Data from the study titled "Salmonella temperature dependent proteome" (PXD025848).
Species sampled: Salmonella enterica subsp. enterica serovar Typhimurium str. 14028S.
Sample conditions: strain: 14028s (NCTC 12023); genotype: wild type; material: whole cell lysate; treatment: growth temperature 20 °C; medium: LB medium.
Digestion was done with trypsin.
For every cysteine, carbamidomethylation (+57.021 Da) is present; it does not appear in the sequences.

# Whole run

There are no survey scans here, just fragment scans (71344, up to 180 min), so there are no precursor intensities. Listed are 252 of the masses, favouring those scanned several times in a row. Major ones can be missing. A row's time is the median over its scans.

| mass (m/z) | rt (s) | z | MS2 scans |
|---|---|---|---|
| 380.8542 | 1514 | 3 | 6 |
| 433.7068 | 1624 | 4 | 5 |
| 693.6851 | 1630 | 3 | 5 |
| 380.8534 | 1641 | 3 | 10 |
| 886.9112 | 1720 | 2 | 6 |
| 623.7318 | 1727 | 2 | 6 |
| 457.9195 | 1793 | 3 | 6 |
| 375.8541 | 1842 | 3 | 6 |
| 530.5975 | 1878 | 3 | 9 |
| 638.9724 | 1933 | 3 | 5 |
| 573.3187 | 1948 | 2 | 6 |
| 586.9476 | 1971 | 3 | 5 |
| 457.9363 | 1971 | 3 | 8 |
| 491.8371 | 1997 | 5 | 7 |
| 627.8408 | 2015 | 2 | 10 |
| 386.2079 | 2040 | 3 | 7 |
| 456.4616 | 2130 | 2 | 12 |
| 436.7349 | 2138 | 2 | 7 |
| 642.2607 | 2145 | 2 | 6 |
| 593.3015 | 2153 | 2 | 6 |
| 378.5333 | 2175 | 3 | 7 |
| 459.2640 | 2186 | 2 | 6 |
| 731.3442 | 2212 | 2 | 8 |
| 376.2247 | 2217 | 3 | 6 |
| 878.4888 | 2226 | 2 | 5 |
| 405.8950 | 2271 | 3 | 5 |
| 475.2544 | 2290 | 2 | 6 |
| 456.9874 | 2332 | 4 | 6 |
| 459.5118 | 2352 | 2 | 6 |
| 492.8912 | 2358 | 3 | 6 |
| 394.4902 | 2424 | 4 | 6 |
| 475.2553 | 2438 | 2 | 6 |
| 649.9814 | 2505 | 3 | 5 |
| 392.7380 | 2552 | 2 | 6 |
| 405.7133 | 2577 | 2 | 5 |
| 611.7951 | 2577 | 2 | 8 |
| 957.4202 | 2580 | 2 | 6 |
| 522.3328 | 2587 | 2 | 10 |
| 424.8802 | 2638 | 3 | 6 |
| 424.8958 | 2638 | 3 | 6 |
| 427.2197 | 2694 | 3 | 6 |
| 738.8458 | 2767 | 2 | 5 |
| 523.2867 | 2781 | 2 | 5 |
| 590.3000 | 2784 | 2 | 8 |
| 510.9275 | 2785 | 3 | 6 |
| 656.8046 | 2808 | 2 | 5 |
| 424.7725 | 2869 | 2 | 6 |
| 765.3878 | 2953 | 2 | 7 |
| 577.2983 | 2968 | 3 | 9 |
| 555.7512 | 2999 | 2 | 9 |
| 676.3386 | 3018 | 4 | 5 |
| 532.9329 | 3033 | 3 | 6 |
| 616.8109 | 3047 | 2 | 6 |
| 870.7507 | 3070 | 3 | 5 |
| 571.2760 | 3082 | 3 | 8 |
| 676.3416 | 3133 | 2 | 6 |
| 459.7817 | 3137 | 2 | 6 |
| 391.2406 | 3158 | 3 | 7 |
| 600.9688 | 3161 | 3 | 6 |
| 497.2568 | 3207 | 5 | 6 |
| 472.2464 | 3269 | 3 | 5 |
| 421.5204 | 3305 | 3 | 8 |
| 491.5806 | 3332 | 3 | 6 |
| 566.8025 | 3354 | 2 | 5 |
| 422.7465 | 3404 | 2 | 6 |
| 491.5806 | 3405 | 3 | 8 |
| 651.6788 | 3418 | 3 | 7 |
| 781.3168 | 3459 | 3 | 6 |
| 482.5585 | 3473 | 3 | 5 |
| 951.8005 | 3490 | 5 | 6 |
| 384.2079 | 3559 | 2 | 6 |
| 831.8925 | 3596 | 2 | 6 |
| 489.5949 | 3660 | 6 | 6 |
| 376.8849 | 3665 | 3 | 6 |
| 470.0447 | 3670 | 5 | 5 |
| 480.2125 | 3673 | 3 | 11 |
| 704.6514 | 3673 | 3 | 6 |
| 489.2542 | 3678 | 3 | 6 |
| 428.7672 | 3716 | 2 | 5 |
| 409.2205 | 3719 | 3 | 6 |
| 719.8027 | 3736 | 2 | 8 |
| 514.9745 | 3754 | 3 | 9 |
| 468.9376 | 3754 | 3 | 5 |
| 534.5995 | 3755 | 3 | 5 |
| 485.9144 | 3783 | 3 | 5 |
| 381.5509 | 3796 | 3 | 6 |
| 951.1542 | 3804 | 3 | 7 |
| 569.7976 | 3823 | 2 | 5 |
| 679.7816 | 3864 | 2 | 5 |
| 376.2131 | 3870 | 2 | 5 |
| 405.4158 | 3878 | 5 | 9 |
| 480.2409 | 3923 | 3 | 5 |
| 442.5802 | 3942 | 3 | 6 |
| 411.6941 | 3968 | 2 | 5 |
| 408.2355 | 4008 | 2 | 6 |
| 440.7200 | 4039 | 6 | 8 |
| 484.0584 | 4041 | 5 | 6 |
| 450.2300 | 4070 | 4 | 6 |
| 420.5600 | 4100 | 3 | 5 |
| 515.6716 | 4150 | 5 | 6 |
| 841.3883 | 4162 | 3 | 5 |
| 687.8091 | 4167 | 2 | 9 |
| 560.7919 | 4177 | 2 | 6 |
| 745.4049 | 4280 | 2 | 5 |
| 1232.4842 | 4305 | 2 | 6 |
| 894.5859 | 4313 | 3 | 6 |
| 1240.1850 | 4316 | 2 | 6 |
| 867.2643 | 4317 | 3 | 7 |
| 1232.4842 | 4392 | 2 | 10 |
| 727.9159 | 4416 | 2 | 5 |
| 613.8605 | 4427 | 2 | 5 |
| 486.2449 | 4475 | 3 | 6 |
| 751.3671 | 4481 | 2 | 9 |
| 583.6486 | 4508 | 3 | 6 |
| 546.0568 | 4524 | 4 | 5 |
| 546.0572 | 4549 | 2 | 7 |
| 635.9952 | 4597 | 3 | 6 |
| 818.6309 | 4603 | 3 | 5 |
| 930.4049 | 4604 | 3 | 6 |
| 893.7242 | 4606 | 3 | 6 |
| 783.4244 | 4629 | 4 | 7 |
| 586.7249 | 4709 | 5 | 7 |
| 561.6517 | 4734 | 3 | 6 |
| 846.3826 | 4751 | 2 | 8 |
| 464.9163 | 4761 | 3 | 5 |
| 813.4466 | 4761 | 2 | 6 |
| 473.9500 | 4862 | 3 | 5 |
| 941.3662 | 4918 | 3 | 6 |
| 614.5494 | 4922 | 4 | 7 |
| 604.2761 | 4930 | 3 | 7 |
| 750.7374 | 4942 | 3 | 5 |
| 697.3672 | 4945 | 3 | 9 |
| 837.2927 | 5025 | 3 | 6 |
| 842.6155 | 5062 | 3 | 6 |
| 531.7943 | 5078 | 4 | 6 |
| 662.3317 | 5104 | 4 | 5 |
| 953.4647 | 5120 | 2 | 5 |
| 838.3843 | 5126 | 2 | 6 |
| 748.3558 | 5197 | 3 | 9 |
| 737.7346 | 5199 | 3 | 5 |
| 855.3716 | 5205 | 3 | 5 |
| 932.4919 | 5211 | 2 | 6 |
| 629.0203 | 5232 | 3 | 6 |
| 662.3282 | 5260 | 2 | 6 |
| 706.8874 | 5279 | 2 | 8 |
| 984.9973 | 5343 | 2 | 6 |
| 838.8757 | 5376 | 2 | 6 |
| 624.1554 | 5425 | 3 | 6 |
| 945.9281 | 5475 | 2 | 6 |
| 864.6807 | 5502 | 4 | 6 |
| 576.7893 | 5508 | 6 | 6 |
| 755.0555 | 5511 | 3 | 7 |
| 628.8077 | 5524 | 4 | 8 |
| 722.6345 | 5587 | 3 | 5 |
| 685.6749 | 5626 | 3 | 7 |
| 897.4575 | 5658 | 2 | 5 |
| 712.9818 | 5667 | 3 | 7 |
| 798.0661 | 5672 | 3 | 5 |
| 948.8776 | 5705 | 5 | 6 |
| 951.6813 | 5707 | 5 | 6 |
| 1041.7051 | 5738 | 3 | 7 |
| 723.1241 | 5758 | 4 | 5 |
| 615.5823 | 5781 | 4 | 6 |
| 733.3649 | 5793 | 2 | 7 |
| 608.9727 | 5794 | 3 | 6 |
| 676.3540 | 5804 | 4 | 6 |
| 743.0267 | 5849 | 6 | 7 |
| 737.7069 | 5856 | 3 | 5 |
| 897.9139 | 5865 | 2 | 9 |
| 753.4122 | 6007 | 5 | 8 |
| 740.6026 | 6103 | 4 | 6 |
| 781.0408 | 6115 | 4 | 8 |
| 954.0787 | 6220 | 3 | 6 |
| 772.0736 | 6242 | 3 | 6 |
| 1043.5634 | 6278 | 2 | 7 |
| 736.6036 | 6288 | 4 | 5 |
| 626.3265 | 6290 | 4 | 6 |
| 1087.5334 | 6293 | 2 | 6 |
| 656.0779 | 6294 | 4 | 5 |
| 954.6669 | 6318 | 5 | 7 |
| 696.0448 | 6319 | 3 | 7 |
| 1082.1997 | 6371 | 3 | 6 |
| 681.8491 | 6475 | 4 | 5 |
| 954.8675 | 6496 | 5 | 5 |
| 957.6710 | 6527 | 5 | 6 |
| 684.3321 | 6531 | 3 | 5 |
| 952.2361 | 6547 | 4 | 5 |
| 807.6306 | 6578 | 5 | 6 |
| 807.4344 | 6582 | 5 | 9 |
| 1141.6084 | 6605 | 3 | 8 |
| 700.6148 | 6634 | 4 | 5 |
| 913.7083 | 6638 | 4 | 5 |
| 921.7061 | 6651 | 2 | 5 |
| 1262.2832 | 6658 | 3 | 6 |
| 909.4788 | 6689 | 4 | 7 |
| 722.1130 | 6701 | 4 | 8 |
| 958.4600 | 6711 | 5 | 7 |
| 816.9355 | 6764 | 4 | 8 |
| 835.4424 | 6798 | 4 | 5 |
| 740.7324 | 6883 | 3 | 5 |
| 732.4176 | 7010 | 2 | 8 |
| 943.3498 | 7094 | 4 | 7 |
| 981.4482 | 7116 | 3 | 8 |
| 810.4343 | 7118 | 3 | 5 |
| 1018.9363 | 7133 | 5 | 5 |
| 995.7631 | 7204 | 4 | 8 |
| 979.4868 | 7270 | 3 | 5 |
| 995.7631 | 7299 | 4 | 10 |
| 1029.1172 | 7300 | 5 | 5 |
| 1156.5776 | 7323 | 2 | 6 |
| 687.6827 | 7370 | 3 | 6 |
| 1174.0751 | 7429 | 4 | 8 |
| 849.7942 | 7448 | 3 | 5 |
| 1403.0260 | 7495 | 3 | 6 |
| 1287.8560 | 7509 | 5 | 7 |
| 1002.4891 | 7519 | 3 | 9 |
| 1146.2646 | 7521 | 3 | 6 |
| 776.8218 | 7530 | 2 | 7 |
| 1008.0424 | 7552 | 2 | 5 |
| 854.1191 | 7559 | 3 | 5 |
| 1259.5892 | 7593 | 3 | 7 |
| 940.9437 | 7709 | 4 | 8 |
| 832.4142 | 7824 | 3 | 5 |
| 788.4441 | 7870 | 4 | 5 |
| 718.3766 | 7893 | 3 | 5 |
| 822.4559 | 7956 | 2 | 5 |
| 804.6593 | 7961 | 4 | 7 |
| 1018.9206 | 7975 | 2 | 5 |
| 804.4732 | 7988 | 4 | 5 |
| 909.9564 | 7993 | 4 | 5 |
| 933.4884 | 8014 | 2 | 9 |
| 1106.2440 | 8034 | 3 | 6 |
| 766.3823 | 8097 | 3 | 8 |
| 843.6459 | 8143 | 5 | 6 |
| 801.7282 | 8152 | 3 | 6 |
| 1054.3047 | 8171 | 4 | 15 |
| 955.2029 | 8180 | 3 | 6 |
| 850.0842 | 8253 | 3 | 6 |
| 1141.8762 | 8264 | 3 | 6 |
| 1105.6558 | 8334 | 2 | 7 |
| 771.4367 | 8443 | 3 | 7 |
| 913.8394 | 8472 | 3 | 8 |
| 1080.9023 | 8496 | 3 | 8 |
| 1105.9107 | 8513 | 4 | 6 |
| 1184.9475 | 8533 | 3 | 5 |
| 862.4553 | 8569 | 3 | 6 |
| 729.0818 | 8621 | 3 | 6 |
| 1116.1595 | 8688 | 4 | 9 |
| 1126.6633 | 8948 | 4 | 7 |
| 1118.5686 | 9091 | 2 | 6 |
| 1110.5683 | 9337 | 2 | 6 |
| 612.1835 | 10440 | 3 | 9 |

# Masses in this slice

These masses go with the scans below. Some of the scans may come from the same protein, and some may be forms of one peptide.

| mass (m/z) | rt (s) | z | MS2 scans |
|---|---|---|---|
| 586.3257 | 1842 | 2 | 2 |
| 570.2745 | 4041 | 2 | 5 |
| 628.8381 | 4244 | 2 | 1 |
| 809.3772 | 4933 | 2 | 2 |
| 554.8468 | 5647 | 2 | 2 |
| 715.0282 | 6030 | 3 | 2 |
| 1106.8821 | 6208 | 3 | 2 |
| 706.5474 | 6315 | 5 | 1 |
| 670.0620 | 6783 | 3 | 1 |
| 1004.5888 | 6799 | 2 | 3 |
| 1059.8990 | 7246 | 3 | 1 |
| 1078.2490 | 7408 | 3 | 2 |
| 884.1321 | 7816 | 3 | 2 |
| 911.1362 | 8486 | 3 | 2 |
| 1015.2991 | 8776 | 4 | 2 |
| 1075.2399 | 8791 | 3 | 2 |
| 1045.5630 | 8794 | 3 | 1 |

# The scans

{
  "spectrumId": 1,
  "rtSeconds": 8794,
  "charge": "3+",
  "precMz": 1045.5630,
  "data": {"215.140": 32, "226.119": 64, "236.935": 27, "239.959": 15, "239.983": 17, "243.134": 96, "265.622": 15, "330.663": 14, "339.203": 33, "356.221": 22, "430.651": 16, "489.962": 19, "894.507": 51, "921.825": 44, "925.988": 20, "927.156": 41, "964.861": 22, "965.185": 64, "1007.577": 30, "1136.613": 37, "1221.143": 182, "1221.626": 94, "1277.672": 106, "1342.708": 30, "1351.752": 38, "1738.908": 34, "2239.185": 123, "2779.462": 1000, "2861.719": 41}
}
Matched peaks: 894.507 y8 | 1007.577 y9 | 1136.613 y10 | 1351.752 y12 | 925.988 y16^2 | 2239.185 y20 | 1221.143 y22^2 | 1277.672 y23^2 | 2779.462 y25 | 927.156 y25^3 | 243.134 b2 | 356.221 b3 | 215.140 a2 | 226.119 internal-PQ | 339.203 internal-LPQ
Putative peptide: LELPQLSDFGALLEEQSKEISTTIAFVR (confidence 0.90)
Source protein: Pyruvate dehydrogenase E1 component (aceE, A0A0F6AWU8)

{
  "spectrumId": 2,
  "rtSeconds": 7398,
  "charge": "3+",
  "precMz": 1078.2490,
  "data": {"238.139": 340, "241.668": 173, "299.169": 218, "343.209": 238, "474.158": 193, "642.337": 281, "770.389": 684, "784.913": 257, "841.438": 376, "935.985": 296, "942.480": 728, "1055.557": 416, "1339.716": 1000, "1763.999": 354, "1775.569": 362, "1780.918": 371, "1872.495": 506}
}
Matched peaks: 343.209 y3 | 642.337 y6 | 770.389 y8 | 841.438 y9 | 942.480 y10 | 1055.557 y11 | 1339.716 y14 | 784.913 b15^2 | 1780.918 b17
Putative peptide: ALIERTGVDANAIDEVILGQVLTAGAGQNPAR (confidence 0.90)
Source protein: Acetyl-CoA acetyltransferase (yqeF, A0A0F6B6A8)

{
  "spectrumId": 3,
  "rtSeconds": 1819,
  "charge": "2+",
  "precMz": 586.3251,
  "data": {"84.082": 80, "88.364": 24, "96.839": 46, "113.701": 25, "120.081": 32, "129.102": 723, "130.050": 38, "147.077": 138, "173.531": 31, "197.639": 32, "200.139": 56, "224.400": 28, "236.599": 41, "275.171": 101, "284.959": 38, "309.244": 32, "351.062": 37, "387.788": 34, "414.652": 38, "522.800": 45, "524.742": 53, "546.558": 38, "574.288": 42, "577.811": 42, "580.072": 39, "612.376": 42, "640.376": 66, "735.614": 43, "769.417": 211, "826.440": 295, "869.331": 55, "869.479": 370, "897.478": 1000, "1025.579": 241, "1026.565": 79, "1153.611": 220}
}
Matched peaks: 147.077 y1 | 275.171 y2 | 640.376 b6 | 769.417 b7 | 826.440 b8 | 897.478 b9 | 1025.579 b10 | 130.050 y1-NH3 | 869.479 a9 | 577.811 prec-NH3^2 | 200.139 internal-AK | 84.082 immonium K-NH3
Putative peptide: LAREAVEGAKQ (confidence 0.99)
Source protein: KHG/KDPG aldolase (eda, A0A0F6B2K8)

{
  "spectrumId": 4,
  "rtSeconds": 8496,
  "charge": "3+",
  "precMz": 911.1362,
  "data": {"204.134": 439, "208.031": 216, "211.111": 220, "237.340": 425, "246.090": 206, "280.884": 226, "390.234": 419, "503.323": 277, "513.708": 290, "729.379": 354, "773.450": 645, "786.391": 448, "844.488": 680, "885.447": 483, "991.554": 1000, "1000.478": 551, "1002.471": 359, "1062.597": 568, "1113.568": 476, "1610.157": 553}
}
Matched peaks: 204.134 y2 | 390.234 y4 | 503.323 y5 | 773.450 y8 | 844.488 y9 | 991.554 y10 | 1062.597 y11 | 786.391 b7 | 885.447 b8 | 1000.478 b9 | 1113.568 b10
Putative peptide: AGWQLTEVDLIEANEAFAAQALSVGK (confidence 0.90)
Source protein: Acetyl-CoA acetyltransferase (yqeF, A0A0F6B6A8)

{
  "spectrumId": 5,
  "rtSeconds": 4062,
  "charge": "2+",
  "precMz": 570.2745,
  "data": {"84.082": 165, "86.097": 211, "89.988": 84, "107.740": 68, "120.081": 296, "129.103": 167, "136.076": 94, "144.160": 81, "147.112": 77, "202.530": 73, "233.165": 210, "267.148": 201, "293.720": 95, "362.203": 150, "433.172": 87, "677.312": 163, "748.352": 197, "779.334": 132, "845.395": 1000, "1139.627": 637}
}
Matched peaks: 147.112 y1 | 362.203 y4 | 677.312 y7 | 748.352 y8 | 845.395 y9 | 129.103 y1-H2O | 267.148 a2 | 84.082 immonium K-NH3 | 120.081 immonium F
Putative peptide: FFPAEAN[Deamidated]GGTK (confidence 0.95)
Source protein: KHG/KDPG aldolase (eda, A0A0F6B2K8)

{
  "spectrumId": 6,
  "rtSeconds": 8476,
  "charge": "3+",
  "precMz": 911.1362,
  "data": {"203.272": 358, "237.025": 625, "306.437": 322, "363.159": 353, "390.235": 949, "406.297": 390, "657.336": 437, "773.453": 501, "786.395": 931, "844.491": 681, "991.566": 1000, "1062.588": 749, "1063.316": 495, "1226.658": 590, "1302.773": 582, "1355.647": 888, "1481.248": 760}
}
The same precursor as scan 4 and at about the same time. Shared peaks include that scan's y4, y8, y9, y10 and y11.
Matched peaks: 390.235 y4 | 773.453 y8 | 844.491 y9 | 991.566 y10 | 1062.588 y11 | 657.336 b6 | 1226.658 b11
Putative peptide: AGWQLTEVDLIEANEAFAAQALSVGK (confidence 0.90)
Source protein: Acetyl-CoA acetyltransferase (yqeF, A0A0F6B6A8)

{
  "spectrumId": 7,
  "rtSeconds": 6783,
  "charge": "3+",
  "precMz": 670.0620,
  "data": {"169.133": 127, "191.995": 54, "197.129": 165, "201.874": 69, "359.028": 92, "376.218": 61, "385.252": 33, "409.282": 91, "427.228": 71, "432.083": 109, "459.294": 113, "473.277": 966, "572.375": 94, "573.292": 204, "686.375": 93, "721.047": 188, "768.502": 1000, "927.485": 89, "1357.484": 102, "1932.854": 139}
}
Matched peaks: 459.294 y4 | 572.375 y5 | 768.502 y7 | 573.292 b6 | 686.375 b7 | 927.485 b10-H2O | 169.133 internal-PV-CO | 197.129 internal-PV | 409.282 internal-VPVI
Putative peptide: TSAEAILTTGPVVPVIVVNK (confidence 0.90)
Source protein: KHG/KDPG aldolase (eda, A0A0F6B2K8)

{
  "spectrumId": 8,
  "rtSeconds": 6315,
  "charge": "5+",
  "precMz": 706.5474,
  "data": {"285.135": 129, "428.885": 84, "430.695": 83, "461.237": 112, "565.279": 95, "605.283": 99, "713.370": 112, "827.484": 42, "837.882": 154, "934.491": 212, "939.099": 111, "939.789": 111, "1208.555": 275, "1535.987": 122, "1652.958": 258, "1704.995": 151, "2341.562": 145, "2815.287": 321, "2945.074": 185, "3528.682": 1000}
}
Matched peaks: no ion series assigned
Putative peptide: no confident match

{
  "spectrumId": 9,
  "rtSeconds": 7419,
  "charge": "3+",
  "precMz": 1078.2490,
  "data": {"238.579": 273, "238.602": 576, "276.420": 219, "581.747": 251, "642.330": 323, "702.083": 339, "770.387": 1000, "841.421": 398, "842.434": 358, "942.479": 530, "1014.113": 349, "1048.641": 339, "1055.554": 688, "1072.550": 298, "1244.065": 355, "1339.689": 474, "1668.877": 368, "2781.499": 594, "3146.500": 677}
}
The same precursor as scan 2 and at about the same time. The peaks in common include that scan's y6, y8, y9, y10, y11 and y14.
Matched peaks: 642.330 y6 | 770.387 y8 | 841.421 y9 | 942.479 y10 | 1055.554 y11 | 1339.689 y14
Putative peptide: ALIERTGVDANAIDEVILGQVLTAGAGQNPAR (confidence 0.60) / something unlisted (confidence 0.40)
Source protein: Acetyl-CoA acetyltransferase (yqeF, A0A0F6B6A8), if the peptide is right

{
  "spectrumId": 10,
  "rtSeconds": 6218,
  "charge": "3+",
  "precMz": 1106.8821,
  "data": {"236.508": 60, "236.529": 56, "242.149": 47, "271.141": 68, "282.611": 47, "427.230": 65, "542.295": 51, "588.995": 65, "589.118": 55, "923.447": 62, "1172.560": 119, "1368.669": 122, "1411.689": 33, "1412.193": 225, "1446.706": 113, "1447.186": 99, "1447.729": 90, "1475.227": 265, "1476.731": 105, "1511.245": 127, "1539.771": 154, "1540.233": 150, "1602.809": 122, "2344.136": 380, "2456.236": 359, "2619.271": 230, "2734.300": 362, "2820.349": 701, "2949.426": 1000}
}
Matched peaks: 542.295 y9^2 | 923.447 y15^2 | 2344.136 y20 | 1172.560 y20^2 | 2734.300 y23 | 1446.706 y25^2 | 2949.426 y26 | 1475.227 y26^2 | 242.149 b3 | 427.230 b6 | 1602.809 b17 | 271.141 internal-AAGA
Putative peptide: VAAGAGASNYINTIAVEDEPEYPGNLELERR (confidence 0.90)
Source protein: Pyruvate dehydrogenase E1 component (aceE, A0A0F6AWU8)

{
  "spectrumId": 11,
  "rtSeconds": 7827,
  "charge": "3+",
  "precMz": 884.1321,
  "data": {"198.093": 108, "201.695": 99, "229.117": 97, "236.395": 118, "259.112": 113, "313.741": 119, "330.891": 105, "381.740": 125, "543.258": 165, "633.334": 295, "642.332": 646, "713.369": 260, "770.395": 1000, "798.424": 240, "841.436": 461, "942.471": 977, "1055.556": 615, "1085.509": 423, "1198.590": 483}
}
Relative to scan 2, the neutral mass is about 582.35 Da lighter. Shared peaks include that scan's y6, y8, y9, y10 and y11. Moved by the same mass: that scan's b17 to 1198.590 (b12 here).
Matched peaks: 642.332 y6 | 713.369 y7 | 770.395 y8 | 841.436 y9 | 942.471 y10 | 1055.556 y11 | 798.424 y24^3 | 1085.509 b11 | 1198.590 b12 | 633.334 y13-NH3^2 | 229.117 internal-ID
Putative peptide: TGVDANAIDEVILGQVLTAGAGQNPAR (confidence 0.90)
Source protein: Acetyl-CoA acetyltransferase (yqeF, A0A0F6B6A8)

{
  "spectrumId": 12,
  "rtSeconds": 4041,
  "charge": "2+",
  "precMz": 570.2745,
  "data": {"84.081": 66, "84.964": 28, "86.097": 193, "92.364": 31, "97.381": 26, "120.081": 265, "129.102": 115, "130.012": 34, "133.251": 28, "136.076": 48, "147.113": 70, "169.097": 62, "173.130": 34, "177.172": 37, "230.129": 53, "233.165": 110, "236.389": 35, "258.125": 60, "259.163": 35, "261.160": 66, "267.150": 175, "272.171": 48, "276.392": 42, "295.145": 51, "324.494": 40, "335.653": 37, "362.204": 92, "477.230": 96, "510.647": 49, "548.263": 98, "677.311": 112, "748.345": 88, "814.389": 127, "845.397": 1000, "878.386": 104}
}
Same precursor as scan 5 and at about the same time. The peaks in common include that scan's y1, y4, y7, y8 and y9.
Matched peaks: 147.113 y1 | 362.204 y4 | 477.230 y5 | 548.263 y6 | 677.311 y7 | 748.345 y8 | 845.397 y9 | 295.145 b2 | 129.102 y1-H2O | 267.150 a2 | 169.097 internal-PA | 84.081 immonium K-NH3 | 120.081 immonium F
Putative peptide: FFPAEAN[Deamidated]GGTK (confidence 0.99)
Source protein: KHG/KDPG aldolase (eda, A0A0F6B2K8)

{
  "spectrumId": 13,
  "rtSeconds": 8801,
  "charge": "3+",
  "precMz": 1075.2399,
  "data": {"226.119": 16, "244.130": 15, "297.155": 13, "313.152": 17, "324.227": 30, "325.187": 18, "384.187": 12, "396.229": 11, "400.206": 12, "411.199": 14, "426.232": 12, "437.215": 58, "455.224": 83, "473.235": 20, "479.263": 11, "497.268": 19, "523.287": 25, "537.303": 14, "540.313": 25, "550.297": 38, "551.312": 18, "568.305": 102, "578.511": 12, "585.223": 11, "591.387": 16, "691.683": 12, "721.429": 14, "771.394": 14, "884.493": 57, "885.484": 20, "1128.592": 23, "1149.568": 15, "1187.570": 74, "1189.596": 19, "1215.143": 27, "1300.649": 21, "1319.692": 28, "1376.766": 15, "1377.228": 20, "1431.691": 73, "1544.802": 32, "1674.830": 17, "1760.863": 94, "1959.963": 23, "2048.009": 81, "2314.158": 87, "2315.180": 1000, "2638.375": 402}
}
Matched peaks: 551.312 y4 | 721.429 y6 | 884.493 y7 | 1187.570 y10 | 1300.649 y11 | 1431.691 y12 | 1544.802 y13 | 1760.863 y15 | 2048.009 y18 | 2315.180 y21 | 2638.375 y24 | 1319.692 y24^2 | 244.130 b3 | 473.235 b6 | 1149.568 y21-NH3^2 | 226.119 b3-H2O | 297.155 b4-H2O | 455.224 b6-H2O | 568.305 b7-H2O | 324.227 internal-IPL | 591.387 internal-PLIPGI
Putative peptide: AATAGTIPLIPGISTVSELMLGMDYGLKEFK (confidence 0.90)
Source protein: KHG/KDPG aldolase (eda, A0A0F6B2K8)

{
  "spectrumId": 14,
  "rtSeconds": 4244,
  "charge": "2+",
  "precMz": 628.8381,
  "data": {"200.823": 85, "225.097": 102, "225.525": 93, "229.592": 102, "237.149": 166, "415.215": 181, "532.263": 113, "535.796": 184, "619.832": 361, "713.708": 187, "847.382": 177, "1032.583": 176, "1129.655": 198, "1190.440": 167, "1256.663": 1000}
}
Matched peaks: 1032.583 y10 | 225.097 b2 | 619.832 prec-H2O^2 | 1256.663 prec
Putative peptide: HSAVELGSMVVK (confidence 0.60) / something unlisted (confidence 0.40)
Source protein: Acetyl-CoA acetyltransferase (yqeF, A0A0F6B6A8), if the peptide is right

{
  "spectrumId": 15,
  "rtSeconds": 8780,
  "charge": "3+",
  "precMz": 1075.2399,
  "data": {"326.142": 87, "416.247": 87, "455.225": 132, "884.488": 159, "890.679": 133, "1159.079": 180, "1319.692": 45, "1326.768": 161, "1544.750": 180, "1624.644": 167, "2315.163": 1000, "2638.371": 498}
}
Same precursor as scan 13 and at about the same time. The peaks in common include scan 13's y7, y21, y24 and y24^2.
Matched peaks: 884.488 y7 | 2315.163 y21 | 2638.371 y24 | 1319.692 y24^2 | 455.225 b6-H2O
Putative peptide: AATAGTIPLIPGISTVSELMLGMDYGLKEFK (confidence 0.60) / something unlisted (confidence 0.40)
Source protein: KHG/KDPG aldolase (eda, A0A0F6B2K8), if the peptide is right

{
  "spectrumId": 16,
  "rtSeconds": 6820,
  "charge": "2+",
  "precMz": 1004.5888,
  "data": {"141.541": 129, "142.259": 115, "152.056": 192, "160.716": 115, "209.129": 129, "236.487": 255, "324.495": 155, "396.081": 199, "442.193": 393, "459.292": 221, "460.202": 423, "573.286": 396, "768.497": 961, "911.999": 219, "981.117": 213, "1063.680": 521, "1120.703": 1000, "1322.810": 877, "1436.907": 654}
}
Same neutral mass as scan 7, in a different charge state. Recurring here: that scan's b6, y4 and y7.
Matched peaks: 459.292 y4 | 768.497 y7 | 1063.680 y10 | 1120.703 y11 | 1322.810 y13 | 460.202 b5 | 573.286 b6 | 442.193 b5-H2O
Putative peptide: TSAEAILTTGPVVPVIVVNK (confidence 0.90)
Source protein: KHG/KDPG aldolase (eda, A0A0F6B2K8)

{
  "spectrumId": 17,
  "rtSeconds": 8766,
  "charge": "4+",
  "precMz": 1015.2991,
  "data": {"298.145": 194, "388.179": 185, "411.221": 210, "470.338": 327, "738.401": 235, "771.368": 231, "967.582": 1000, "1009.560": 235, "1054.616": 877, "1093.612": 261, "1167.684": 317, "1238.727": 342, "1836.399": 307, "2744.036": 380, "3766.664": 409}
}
Matched peaks: 470.338 y4 | 967.582 y9 | 1054.616 y10 | 1167.684 y11 | 1238.727 y12 | 738.401 b7 | 411.221 internal-PEAI
Putative peptide: EVPEAIVGAGTVLNPQQLAEVTEAGAQFAISPGLTEPLLK (confidence 0.60) / something unlisted (confidence 0.40)
Source protein: KHG/KDPG aldolase (eda, A0A0F6B2K8), if the peptide is right

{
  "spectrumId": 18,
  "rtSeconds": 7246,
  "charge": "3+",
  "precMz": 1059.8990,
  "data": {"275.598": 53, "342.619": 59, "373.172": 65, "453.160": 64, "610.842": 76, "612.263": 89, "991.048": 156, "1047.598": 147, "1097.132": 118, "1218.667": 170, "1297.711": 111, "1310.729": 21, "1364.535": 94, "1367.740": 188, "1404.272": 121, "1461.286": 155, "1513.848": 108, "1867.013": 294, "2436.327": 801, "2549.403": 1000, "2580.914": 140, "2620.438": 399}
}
Matched peaks: 1297.711 y13 | 1867.013 y19 | 2436.327 y24 | 1218.667 y24^2 | 2549.403 y25 | 2620.438 y26 | 1310.729 y26^2 | 1367.740 y27^2 | 373.172 b4 | 612.263 b7-NH3
Putative peptide: TGVDANAIDEVILGQVLTAGAGQNPARQSAIK (confidence 0.60) / something unlisted (confidence 0.40)
Source protein: Acetyl-CoA acetyltransferase (yqeF, A0A0F6B6A8), if the peptide is right

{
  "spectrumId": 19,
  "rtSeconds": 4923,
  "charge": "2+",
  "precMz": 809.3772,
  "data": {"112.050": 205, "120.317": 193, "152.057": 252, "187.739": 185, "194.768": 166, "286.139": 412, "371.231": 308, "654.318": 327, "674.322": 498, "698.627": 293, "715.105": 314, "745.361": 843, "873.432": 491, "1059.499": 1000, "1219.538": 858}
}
Matched peaks: 674.322 y6 | 745.361 y7 | 873.432 y8 | 1059.499 y9 | 1219.538 y10 | 286.139 b3
Putative peptide: IGDLCWQAGDQQAR (confidence 0.90)
Source protein: Pyruvate dehydrogenase E1 component (aceE, A0A0F6AWU8)

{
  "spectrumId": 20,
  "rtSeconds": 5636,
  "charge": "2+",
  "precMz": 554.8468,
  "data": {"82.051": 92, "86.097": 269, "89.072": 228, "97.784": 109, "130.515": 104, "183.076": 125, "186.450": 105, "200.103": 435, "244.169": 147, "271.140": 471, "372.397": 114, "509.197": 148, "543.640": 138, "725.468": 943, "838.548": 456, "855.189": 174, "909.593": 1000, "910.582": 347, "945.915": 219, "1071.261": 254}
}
Matched peaks: 725.468 y7 | 838.548 y8 | 909.593 y9 | 200.103 b2 | 271.140 b3 | 183.076 b2-NH3 | 86.097 immonium L/I
Putative peptide: AQALGLPVLAR (confidence 0.90)
Source protein: Acetyl-CoA acetyltransferase (yqeF, A0A0F6B6A8)

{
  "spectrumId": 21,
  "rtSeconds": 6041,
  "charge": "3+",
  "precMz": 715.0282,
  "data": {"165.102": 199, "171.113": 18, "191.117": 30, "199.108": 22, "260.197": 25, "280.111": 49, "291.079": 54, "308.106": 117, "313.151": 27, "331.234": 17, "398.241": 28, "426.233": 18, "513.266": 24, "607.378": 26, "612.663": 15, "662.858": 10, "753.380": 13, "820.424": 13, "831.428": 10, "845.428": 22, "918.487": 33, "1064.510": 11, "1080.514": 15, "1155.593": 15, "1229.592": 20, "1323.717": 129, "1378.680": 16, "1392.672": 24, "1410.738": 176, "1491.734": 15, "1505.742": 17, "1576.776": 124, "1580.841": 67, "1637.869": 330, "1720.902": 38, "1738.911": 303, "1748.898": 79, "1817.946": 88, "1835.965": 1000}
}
Matched peaks: 260.197 y2 | 331.234 y3 | 607.378 y5 | 1323.717 y11 | 1410.738 y12 | 1580.841 y14 | 1637.869 y15 | 1738.911 y16 | 1835.965 y17 | 918.487 y17^2 | 612.663 y17^3 | 308.106 b2 | 1720.902 y16-H2O | 1817.946 y17-H2O | 280.111 a2 | 171.113 internal-GI | 199.108 internal-PT | 313.151 internal-PTGG | 426.233 internal-PTGGI | 513.266 internal-PTGGIS
Putative peptide: FCPTGGISPANYRDYLALK (confidence 0.99)
Source protein: KHG/KDPG aldolase (eda, A0A0F6B2K8)

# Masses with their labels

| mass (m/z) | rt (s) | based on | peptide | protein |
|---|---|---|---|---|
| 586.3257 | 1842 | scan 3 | LAREAVEGAKQ | eda |
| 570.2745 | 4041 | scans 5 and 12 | FFPAEAN[Deamidated]GGTK | eda |
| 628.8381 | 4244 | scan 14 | HSAVELGSMVVK (uncertain) | yqeF, if the peptide is right |
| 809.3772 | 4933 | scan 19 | IGDLCWQAGDQQAR | aceE |
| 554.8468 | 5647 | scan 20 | AQALGLPVLAR | yqeF |
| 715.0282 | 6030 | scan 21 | FCPTGGISPANYRDYLALK | eda |
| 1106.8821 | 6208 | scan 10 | VAAGAGASNYINTIAVEDEPEYPGNLELERR | aceE |
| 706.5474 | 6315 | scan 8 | not assigned | - |
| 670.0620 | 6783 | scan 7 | TSAEAILTTGPVVPVIVVNK | eda |
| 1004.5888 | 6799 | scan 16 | TSAEAILTTGPVVPVIVVNK | eda |
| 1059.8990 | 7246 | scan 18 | TGVDANAIDEVILGQVLTAGAGQNPARQSAIK (uncertain) | yqeF, if the peptide is right |
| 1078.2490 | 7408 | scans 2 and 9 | ALIERTGVDANAIDEVILGQVLTAGAGQNPAR | yqeF |
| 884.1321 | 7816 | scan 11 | TGVDANAIDEVILGQVLTAGAGQNPAR | yqeF |
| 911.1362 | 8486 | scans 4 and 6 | AGWQLTEVDLIEANEAFAAQALSVGK | yqeF |
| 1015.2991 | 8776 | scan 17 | EVPEAIVGAGTVLNPQQLAEVTEAGAQFAISPGLTEPLLK (uncertain) | eda, if the peptide is right |
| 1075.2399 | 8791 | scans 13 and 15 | AATAGTIPLIPGISTVSELMLGMDYGLKEFK | eda |
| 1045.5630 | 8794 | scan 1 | LELPQLSDFGALLEEQSKEISTTIAFVR | aceE |

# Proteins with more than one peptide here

- Scans 1, 10 and 19: 3 peptides of Pyruvate dehydrogenase E1 component (aceE, A0A0F6AWU8). These scans cover residues 51-81, 474-501 and 608-621 of its 887 residues.
- Scans 2, 4, 6, 11 and 20: 4 peptides of Acetyl-CoA acetyltransferase (yqeF, A0A0F6B6A8). These scans cover residues 36-67, 264-274 and 303-328 of its 392 residues. Scans 9, 14 and 18 may belong here too.
- Scans 3, 5, 7, 12, 13, 16 and 21: 5 peptides of KHG/KDPG aldolase (eda, A0A0F6B2K8). These scans cover residues 6-25, 103-144, 158-176 and 203-213 of its 213 residues. Scans 15 and 17 may belong here too.